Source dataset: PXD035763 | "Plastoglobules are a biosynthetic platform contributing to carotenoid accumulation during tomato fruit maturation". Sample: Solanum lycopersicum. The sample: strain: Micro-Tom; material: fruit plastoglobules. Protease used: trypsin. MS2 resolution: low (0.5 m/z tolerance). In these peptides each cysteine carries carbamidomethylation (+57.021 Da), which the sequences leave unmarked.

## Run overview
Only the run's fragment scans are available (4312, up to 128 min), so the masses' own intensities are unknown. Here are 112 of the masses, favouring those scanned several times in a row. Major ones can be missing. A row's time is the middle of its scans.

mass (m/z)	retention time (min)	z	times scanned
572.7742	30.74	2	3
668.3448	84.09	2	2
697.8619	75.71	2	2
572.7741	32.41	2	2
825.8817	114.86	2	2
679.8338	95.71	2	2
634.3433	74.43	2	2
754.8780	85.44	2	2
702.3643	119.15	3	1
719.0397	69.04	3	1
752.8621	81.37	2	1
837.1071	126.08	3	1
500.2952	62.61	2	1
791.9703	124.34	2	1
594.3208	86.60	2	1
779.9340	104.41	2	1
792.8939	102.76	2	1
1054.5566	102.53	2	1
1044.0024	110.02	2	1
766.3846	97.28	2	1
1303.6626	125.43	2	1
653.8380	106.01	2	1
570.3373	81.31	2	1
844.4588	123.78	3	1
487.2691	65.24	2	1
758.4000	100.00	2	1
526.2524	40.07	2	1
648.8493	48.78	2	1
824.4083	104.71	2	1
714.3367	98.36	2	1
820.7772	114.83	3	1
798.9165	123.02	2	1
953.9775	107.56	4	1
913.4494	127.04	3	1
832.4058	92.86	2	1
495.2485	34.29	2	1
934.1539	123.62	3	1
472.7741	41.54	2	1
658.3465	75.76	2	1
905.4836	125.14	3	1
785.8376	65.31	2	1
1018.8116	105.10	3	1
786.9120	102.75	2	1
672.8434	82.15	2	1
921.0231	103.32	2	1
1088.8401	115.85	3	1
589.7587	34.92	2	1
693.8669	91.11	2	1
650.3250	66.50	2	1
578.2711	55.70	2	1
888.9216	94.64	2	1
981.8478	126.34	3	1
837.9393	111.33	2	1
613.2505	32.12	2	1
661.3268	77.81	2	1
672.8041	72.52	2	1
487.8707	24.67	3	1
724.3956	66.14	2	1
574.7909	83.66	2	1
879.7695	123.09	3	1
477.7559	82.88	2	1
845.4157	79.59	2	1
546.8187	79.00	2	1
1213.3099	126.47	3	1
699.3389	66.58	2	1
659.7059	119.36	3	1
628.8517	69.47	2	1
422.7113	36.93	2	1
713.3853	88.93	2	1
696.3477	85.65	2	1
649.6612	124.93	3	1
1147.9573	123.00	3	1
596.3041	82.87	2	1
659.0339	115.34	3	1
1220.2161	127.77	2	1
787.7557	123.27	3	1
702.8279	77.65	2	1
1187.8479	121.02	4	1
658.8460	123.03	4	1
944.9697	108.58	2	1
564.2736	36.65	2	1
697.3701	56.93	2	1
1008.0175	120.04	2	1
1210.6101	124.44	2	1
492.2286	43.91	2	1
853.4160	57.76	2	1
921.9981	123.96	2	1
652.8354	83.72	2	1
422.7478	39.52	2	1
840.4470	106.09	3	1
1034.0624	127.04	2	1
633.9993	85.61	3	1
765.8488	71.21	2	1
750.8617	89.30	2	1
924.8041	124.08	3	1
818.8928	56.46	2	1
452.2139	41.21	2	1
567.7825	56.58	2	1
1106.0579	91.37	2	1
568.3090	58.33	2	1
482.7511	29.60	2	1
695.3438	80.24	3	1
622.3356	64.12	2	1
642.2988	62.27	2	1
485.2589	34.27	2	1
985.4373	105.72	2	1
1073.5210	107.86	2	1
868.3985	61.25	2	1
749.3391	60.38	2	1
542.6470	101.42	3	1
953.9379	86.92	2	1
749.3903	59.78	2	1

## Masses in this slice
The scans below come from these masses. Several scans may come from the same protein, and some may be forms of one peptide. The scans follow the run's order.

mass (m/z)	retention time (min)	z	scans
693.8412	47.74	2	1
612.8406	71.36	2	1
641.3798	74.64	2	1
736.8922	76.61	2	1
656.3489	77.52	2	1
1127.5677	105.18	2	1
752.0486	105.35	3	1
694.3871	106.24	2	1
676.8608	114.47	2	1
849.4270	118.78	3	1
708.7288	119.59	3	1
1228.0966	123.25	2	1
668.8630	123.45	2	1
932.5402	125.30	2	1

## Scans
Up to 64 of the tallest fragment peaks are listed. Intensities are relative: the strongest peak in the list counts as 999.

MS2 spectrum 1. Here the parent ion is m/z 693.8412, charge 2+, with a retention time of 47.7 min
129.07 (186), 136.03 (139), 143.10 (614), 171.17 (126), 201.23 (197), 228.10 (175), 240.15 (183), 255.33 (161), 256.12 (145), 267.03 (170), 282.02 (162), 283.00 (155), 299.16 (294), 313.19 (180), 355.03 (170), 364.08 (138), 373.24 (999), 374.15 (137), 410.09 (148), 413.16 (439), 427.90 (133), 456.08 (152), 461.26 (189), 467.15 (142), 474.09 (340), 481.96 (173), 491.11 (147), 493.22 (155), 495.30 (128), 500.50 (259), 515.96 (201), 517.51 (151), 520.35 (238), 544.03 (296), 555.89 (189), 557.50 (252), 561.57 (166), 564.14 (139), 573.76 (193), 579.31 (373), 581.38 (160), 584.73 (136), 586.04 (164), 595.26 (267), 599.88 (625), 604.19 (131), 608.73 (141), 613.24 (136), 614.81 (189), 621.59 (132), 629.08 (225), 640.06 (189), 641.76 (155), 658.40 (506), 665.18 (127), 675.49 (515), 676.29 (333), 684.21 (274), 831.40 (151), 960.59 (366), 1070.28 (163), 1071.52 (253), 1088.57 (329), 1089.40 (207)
Top hit: AVQQEDELTPEK (confidence 99%)
Source protein: MPN domain-containing protein (LOC101259629, A0A3Q7GAC5)
Matched peaks: 373.24: y3, 474.09: y4, 831.40: y7, 960.59: y8, 1088.57: y9, 658.40: y11^2+, 171.17: b2, 299.16: b3, 129.07: y1-H2O, 1071.52: y9-NH3, 143.10: a2, 374.15: y3 13C, 1089.40: y9 13C

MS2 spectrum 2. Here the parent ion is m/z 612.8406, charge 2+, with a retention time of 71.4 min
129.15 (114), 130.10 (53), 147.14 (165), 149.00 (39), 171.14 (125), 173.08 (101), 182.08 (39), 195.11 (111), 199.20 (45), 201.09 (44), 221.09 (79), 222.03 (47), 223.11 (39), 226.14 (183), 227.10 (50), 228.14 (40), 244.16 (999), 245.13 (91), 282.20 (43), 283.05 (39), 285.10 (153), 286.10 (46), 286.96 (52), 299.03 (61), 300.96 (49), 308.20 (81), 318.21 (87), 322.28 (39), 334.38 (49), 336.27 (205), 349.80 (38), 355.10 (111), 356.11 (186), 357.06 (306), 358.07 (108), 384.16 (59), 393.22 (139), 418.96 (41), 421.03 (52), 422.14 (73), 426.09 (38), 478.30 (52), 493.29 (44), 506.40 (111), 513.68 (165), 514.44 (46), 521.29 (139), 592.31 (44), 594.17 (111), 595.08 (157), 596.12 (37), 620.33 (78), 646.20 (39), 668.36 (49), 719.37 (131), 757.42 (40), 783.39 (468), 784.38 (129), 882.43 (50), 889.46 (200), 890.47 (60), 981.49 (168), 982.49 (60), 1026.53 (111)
Top hit: VVHGINVFDPK (confidence 99%)
Source protein: Sucrose synthase (P49037)
Matched peaks: 147.14: y1, 244.16: y2, 889.46: y8, 1026.53: y9, 513.68: y9^2+, 199.20: b2, 336.27: b3, 393.22: b4, 620.33: b6, 981.49: b9, 129.15: y1-H2O, 226.14: y2-H2O, 318.21: b3-H2O, 171.14: a2, 308.20: a3, 478.30: a5, 592.31: a6, 506.40: b5 or y4, 719.37: y6 or b7, 890.47: y8 13C, 982.49: b9 13C

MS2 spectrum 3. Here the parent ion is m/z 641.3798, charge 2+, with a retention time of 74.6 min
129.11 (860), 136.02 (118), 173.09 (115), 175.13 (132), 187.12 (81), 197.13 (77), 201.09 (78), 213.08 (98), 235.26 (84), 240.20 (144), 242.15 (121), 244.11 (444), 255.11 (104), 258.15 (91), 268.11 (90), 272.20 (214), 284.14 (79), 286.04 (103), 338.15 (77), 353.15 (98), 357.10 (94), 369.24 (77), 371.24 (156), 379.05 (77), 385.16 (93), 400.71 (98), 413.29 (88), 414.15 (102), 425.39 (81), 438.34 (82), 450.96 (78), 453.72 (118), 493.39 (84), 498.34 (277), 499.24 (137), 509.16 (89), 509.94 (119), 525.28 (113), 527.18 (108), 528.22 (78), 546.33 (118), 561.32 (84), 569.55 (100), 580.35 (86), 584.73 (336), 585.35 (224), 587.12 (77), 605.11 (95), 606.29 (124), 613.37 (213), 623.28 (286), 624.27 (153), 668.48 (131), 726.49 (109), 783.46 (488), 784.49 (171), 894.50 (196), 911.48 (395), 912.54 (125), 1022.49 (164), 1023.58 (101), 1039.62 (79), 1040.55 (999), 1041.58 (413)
Top hit: IKEQGLDIIPR (confidence 99%)
Source protein: Sucrose synthase (P49037)
Matched peaks: 175.13: y1, 272.20: y2, 385.16: y3, 498.34: y4, 613.37: y5, 726.49: y6, 783.46: y7, 911.48: y8, 1040.55: y9, 584.73: y10^2+, 242.15: b2, 371.24: b3, 499.24: b4, 255.11: y2-NH3, 894.50: y8-NH3, 353.15: b3-H2O, 912.54: y8 13C, 1041.58: y9 13C

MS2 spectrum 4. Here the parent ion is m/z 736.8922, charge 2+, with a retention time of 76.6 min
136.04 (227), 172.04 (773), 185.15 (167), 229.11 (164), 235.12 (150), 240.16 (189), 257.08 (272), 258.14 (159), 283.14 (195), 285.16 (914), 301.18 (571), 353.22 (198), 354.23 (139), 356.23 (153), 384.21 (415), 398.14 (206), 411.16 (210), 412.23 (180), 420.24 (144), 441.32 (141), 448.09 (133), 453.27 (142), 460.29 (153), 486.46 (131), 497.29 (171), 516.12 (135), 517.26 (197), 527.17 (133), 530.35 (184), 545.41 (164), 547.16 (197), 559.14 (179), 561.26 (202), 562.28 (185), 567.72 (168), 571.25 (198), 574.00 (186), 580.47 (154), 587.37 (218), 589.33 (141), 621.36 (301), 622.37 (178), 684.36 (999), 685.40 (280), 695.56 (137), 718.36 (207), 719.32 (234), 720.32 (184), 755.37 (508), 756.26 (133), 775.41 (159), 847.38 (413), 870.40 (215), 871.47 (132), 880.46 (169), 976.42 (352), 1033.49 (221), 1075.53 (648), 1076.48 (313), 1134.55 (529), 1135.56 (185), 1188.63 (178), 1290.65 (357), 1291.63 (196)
Top hit: GNLIVEYPGTQPGK (confidence 99%)
Source protein: Acetylornithine deacetylase (LOC101267549, A0A3Q7HTY1)
Matched peaks: 301.18: y3, 530.35: y5, 587.37: y6, 684.36: y7, 847.38: y8, 976.42: y9, 1075.53: y10, 1188.63: y11, 172.04: b2, 285.16: b3, 398.14: b4, 497.29: b5, 283.14: y3-H2O, 411.16: y4-H2O, 257.08: a3, 136.04: Y immonium, 685.40: y7 13C, 1076.48: y10 13C

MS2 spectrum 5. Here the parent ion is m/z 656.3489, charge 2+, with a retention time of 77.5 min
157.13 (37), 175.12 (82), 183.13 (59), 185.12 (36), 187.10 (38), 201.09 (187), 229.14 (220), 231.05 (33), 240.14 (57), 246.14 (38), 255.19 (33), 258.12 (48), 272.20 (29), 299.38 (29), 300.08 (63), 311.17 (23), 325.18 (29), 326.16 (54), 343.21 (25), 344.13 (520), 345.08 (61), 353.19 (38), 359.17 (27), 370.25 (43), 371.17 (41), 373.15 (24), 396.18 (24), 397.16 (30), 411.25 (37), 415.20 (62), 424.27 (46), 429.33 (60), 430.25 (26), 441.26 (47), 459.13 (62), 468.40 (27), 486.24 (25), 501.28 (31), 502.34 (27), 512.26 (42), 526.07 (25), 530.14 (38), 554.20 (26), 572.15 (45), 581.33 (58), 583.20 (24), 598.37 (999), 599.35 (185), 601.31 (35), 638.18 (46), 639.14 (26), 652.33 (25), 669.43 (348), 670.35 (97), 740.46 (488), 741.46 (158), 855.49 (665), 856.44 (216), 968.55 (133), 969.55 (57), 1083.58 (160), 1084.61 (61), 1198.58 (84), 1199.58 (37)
Top hit: LDDLDAAPAAIAR (confidence 99%)
Source protein: Phosphoenolpyruvate carboxylase (ppc2, A0A3Q7HGM6)
Matched peaks: 175.12: y1, 246.14: y2, 359.17: y3, 430.25: y4, 501.28: y5, 598.37: y6, 669.43: y7, 740.46: y8, 855.49: y9, 968.55: y10, 1083.58: y11, 1198.58: y12, 229.14: b2, 344.13: b3, 572.15: b5, 157.13: y1-H2O, 581.33: y6-NH3, 652.33: y7-NH3, 326.16: b3-H2O, 554.20: b5-H2O, 201.09: a2, 429.33: a4, 599.35: y6 13C, 670.35: y7 13C, 741.46: y8 13C, 856.44: y9 13C, 969.55: y10 13C, 1084.61: y11 13C, 1199.58: y12 13C

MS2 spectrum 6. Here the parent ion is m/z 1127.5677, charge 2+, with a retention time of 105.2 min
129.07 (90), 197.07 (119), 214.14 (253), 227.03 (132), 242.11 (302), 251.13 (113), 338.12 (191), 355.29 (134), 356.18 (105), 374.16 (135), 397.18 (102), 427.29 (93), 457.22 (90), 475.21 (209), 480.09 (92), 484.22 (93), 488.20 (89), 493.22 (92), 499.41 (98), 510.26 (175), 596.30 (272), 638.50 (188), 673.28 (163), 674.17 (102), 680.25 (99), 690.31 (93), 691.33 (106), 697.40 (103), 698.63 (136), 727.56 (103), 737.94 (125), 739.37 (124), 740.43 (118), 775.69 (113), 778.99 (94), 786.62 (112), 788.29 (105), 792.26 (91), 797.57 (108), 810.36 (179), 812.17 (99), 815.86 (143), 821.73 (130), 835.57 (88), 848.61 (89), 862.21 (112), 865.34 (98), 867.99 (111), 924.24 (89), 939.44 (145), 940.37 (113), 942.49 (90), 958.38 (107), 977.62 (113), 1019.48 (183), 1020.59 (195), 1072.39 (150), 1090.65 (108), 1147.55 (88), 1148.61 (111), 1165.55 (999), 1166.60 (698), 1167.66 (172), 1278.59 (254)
Top hit: QLLSNGFSEIPEEATYTNIK (confidence 99%)
Source protein: Phosphoenolpyruvate carboxylase (ppc2, A0A3Q7HGM6)
Matched peaks: 374.16: y3, 475.21: y4, 739.37: y6, 810.36: y7, 939.44: y8, 1165.55: y10, 1278.59: y11, 242.11: b2, 355.29: b3, 129.07: y1-H2O, 457.22: y4-H2O, 1147.55: y10-H2O, 338.12: b3-NH3, 596.30: b6-NH3, 958.38: b9-H2O, 1072.39: b10-NH3, 214.14: a2, 1166.60: y10 13C

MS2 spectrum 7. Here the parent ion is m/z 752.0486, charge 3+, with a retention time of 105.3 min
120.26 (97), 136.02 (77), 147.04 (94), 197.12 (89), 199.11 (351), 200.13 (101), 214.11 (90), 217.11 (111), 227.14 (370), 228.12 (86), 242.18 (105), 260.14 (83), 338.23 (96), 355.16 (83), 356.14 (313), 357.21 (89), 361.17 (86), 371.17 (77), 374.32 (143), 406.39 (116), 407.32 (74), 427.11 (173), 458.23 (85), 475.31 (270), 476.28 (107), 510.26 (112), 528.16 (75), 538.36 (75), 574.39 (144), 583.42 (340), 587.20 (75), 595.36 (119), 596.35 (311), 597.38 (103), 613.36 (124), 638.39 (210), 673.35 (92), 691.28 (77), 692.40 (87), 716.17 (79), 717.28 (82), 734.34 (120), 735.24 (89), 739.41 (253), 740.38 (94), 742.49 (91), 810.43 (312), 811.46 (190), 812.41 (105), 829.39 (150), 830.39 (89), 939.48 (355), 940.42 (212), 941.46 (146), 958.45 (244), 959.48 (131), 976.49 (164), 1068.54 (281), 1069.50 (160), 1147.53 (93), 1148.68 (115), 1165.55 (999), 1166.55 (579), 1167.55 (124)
The same neutral mass as scan 6, in a different charge state and at about the same time. The peaks in common include that scan's b2, b3, y3, y4, y6, y7, y8 and y10.
Top hit: QLLSNGFSEIPEEATYTNIK (confidence 99%)
Source protein: Phosphoenolpyruvate carboxylase (ppc2, A0A3Q7HGM6)
Matched peaks: 147.04: y1, 260.14: y2, 374.32: y3, 475.31: y4, 638.39: y5, 739.41: y6, 810.43: y7, 939.48: y8, 1068.54: y9, 1165.55: y10, 583.42: y10^2+, 242.18: b2, 355.16: b3, 613.36: b6, 976.49: b9, 458.23: y4-NH3, 338.23: b3-NH3, 538.36: b5-H2O, 595.36: b6-H2O, 596.35: b6-NH3, 742.49: b7-H2O, 829.39: b8-H2O, 958.45: b9-H2O, 214.11: a2, 136.02: Y immonium, 476.28: y4 13C, 597.38: b6-NH3 13C, 740.38: y6 13C, 811.46: y7 13C, 940.42: y8 13C, 1069.50: y9 13C, 1166.55: y10 13C

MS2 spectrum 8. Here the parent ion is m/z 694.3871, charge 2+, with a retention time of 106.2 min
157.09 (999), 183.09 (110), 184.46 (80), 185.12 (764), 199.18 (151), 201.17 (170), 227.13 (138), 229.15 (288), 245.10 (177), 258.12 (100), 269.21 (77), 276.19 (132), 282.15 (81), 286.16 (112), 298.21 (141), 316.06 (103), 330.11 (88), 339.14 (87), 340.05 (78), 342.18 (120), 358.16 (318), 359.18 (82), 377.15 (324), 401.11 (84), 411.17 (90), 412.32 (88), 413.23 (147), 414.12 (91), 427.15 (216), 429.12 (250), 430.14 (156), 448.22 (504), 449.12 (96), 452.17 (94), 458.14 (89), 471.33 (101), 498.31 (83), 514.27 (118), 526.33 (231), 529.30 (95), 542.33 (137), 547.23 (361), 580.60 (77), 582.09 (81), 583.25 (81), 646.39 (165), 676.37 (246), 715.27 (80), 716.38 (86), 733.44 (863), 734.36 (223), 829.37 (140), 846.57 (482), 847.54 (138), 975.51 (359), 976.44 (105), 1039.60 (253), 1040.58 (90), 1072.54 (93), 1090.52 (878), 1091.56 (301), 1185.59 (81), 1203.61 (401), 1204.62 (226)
Top hit: ALLDEISVVATEK (confidence 99%)
Source protein: Phosphoenolpyruvate carboxylase (ppc2, A0A3Q7HGM6)
Matched peaks: 276.19: y2, 377.15: y3, 448.22: y4, 547.23: y5, 646.39: y6, 733.44: y7, 846.57: y8, 975.51: y9, 1090.52: y10, 1203.61: y11, 185.12: b2, 298.21: b3, 413.23: b4, 542.33: b5, 258.12: y2-H2O, 529.30: y5-H2O, 716.38: y7-NH3, 1072.54: y10-H2O, 1185.59: y11-H2O, 157.09: a2, 514.27: a5, 449.12: y4 13C, 734.36: y7 13C, 847.54: y8 13C, 976.44: y9 13C, 1091.56: y10 13C, 1204.62: y11 13C

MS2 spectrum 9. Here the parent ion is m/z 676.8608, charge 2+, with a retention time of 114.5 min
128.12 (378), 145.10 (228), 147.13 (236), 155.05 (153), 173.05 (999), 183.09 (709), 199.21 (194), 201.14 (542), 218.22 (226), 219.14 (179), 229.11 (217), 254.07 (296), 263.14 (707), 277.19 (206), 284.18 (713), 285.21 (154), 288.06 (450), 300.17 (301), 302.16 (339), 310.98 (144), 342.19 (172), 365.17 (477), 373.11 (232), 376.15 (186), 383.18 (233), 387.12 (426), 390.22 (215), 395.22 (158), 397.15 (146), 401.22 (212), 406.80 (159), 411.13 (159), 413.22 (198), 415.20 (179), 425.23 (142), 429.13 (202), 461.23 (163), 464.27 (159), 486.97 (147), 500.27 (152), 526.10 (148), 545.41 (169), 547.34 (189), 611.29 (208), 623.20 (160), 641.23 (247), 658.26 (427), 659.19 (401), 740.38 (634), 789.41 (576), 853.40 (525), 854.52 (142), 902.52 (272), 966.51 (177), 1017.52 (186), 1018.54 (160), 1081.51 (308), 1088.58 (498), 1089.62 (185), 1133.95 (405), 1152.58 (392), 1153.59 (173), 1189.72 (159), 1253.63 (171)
Top hit: VTADLIEM[Oxidation]VFAK (confidence 99%)
Source protein: Phosphoenolpyruvate carboxylase (ppc2, A0A3Q7HGM6)
Matched peaks: 147.13: y1, 218.22: y2, 365.17: y3, 464.27: y4, 611.29: y5, 740.38: y6, 853.40: y7, 966.51: y8, 1081.51: y9, 1152.58: y10, 1253.63: y11, 201.14: b2, 387.12: b4, 500.27: b5, 183.09: b2-H2O, 254.07: b3-H2O, 173.05: a2, 854.52: y7 13C, 1153.59: y10 13C

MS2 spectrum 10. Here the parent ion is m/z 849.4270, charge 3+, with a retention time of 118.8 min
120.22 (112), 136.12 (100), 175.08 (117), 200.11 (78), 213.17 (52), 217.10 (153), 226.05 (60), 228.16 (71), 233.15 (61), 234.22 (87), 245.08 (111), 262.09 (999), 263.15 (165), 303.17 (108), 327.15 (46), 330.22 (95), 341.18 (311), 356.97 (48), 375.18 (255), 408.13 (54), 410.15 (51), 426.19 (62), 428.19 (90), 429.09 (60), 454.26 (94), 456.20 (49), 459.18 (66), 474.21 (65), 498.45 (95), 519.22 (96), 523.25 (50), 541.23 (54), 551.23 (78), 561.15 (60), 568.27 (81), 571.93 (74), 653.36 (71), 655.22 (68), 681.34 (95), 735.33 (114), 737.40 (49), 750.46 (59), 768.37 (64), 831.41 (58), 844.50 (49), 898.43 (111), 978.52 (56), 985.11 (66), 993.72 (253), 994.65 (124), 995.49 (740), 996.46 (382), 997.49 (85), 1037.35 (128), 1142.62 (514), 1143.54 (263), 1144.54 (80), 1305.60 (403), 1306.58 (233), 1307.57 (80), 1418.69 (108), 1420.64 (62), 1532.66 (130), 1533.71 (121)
Top hit: FNIVSPGADINLYFPYSESEKR (confidence 99%)
Source protein: Sucrose synthase (P49037)
Matched peaks: 175.08: y1, 303.17: y2, 519.22: y4, 735.33: y6, 898.43: y7, 995.49: y8, 498.45: y8^2+, 1142.62: y9, 571.93: y9^2+, 1305.60: y10, 653.36: y10^2+, 1418.69: y11, 1532.66: y12, 993.72: y17^2+, 1037.35: y18^2+, 262.09: b2, 375.18: b3, 474.21: b4, 561.15: b5, 978.52: y8-NH3, 245.08: b2-NH3, 456.20: b4-H2O, 768.37: b8-H2O, 136.12: Y immonium, 996.46: y8 13C, 1143.54: y9 13C, 1306.58: y10 13C, 1533.71: y12 13C

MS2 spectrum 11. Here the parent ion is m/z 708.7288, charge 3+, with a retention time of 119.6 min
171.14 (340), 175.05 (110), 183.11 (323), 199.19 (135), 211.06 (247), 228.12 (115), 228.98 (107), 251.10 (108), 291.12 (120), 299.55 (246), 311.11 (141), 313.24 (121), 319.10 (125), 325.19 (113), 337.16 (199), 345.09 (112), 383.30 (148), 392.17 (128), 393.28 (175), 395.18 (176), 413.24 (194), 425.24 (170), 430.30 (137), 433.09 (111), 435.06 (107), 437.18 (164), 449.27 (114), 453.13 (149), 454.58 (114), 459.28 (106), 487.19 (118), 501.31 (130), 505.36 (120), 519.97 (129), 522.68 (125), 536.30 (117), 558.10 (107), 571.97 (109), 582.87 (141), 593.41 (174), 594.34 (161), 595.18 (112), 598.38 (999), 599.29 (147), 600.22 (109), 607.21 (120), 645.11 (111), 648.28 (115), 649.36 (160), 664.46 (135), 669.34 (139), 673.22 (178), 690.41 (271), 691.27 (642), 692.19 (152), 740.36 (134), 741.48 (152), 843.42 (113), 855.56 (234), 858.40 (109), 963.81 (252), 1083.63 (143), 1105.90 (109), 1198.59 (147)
Relative to scan 5, this peptide measures about 812.48 Da heavier. The peaks in common include that scan's y4, y5, y6, y7, y8, y9, y11 and y12.
Top hit: VVPLFEKLDDLDAAPAAIAR (confidence 99%)
Source protein: Phosphoenolpyruvate carboxylase (ppc2, A0A3Q7HGM6)
Matched peaks: 175.05: y1, 430.30: y4, 501.31: y5, 598.38: y6, 669.34: y7, 740.36: y8, 855.56: y9, 1083.63: y11, 1198.59: y12, 858.40: y16^2+, 963.81: y18^2+, 199.19: b2, 228.12: y2-H2O, 413.24: y4-NH3, 171.14: a2, 599.29: y6 13C

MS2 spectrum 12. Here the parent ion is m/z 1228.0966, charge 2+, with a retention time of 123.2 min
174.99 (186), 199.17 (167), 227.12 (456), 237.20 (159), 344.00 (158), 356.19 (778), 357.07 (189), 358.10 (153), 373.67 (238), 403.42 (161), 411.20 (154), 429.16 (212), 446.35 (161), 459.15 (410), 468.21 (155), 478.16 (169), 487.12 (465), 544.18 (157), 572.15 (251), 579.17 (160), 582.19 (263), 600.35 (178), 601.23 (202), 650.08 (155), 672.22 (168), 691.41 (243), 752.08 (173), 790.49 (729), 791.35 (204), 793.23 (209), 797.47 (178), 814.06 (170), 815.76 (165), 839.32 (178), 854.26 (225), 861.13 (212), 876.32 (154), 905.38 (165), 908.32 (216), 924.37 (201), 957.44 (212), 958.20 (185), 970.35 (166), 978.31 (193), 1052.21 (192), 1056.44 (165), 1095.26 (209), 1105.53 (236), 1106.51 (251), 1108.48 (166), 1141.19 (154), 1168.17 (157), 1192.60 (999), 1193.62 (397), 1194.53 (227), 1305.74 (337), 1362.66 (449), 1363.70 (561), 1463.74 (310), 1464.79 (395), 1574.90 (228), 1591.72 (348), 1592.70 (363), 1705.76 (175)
Top hit: IETSLGYGMGALRM[Oxidation]SVTGGVM[Oxidation]HR (confidence 80%); else IETSLGYGM[Oxidation]GALRMSVTGGVM[Oxidation]HR (confidence 5%)
The site of the modification is ambiguous.
Source protein: Uncharacterized protein (K4AV58)
Matched peaks for the leading candidate: 174.99: y1, 459.15: y3, 672.22: y6, 1106.51: y10, 1056.44: y20^2+, 344.00: b3, 544.18: b5, 601.23: b6, 1141.19: b22^2+, 924.37: a9

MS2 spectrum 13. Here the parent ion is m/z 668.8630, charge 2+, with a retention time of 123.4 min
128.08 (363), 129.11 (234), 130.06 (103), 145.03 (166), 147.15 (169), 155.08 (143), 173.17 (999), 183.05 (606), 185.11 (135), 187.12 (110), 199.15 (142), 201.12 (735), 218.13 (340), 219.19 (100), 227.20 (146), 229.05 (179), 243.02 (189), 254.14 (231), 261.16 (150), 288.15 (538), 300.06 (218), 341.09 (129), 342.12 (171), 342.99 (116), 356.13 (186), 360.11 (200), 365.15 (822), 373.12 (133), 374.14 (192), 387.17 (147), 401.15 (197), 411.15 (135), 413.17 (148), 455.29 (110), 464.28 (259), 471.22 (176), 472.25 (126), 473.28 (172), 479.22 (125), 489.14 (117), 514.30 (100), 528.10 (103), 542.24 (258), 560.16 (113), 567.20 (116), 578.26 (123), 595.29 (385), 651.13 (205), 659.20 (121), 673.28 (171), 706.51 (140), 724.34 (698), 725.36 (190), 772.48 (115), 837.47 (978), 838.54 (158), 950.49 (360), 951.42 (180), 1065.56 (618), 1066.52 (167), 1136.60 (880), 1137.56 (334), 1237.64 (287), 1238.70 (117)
Compared with scan 9, this peptide measures about 16.00 Da lighter. The peaks in common include that scan's b2, b4, y1, y2, y3 and y4. Shifted by that mass: that scan's y5 to 595.29, y6 to 724.34, y7 to 837.47, y8 to 950.49, y9 to 1065.56.
Top hit: VTADLIEMVFAK (confidence 99%)
Source protein: Phosphoenolpyruvate carboxylase (ppc2, A0A3Q7HGM6)
Matched peaks: 147.15: y1, 218.13: y2, 365.15: y3, 464.28: y4, 595.29: y5, 724.34: y6, 837.47: y7, 950.49: y8, 1065.56: y9, 1136.60: y10, 1237.64: y11, 201.12: b2, 387.17: b4, 578.26: y5-NH3, 183.05: b2-H2O, 254.14: b3-H2O, 173.17: a2, 725.36: y6 13C, 838.54: y7 13C, 951.42: y8 13C, 1066.52: y9 13C, 1137.56: y10 13C, 1238.70: y11 13C

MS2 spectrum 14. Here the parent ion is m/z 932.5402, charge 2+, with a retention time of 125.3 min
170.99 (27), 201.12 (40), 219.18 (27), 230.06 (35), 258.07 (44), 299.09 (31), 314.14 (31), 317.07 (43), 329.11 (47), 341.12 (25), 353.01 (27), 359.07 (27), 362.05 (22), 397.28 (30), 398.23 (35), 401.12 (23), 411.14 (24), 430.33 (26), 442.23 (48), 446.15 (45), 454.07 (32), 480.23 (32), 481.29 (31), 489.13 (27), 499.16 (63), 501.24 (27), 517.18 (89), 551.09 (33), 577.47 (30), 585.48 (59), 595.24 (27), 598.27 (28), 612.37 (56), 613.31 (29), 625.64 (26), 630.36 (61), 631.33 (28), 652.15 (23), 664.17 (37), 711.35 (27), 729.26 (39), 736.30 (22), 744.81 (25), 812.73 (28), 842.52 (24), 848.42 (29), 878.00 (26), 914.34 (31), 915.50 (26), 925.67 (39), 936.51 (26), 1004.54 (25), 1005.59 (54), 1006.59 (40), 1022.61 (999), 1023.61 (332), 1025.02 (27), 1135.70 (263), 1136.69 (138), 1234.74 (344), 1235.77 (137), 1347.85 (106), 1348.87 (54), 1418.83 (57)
Top hit: STQEAIVLPPWVALAIR (confidence 99%)
Source protein: Sucrose synthase (P49037)
Matched peaks: 359.07: y3, 925.67: y8, 1022.61: y9, 1135.70: y10, 1234.74: y11, 1347.85: y12, 1418.83: y13, 317.07: b3, 446.15: b4, 517.18: b5, 630.36: b6, 729.26: b7, 842.52: b8, 341.12: y3-H2O, 1004.54: y9-H2O, 1005.59: y9-NH3, 170.99: b2-H2O, 299.09: b3-H2O, 499.16: b5-H2O, 612.37: b6-H2O, 711.35: b7-H2O, 489.13: a5, 631.33: b6 13C, 1006.59: y9-NH3 13C, 1023.61: y9 13C, 1136.69: y10 13C, 1235.77: y11 13C, 1348.87: y12 13C

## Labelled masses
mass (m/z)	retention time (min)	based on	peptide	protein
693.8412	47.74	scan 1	AVQQEDELTPEK	MPN domain-containing protein (A0A3Q7GAC5)
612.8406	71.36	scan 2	VVHGINVFDPK	Sucrose synthase (P49037)
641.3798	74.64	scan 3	IKEQGLDIIPR	Sucrose synthase (P49037)
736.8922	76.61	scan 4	GNLIVEYPGTQPGK	Acetylornithine deacetylase (A0A3Q7HTY1)
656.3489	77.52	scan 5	LDDLDAAPAAIAR	ppc2
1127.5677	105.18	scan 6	QLLSNGFSEIPEEATYTNIK	ppc2
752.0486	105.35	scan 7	QLLSNGFSEIPEEATYTNIK	ppc2
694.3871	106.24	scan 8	ALLDEISVVATEK	ppc2
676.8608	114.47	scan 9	VTADLIEM[Oxidation]VFAK	ppc2
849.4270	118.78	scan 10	FNIVSPGADINLYFPYSESEKR	Sucrose synthase (P49037)
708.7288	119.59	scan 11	VVPLFEKLDDLDAAPAAIAR	ppc2
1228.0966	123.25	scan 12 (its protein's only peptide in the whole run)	IETSLGYGMGALRM[Oxidation]SVTGGVM[Oxidation]HR (site uncertain)	Uncharacterized protein (K4AV58) (rests on one peptide)
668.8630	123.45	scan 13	VTADLIEMVFAK	ppc2
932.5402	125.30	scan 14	STQEAIVLPPWVALAIR	Sucrose synthase (P49037)

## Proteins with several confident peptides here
- Scans 2, 3, 10 and 14: 4 peptides of Sucrose synthase (P49037). These scans cover residues 73-89, 321-331 and 508-540 of its 805 residues.
- Scans 5, 6, 7, 8, 9, 11 and 13: 5 peptides of Phosphoenolpyruvate carboxylase (ppc2, A0A3Q7HGM6). These scans cover residues 385-404, 555-574, 709-721 and 818-829 of its 964 residues.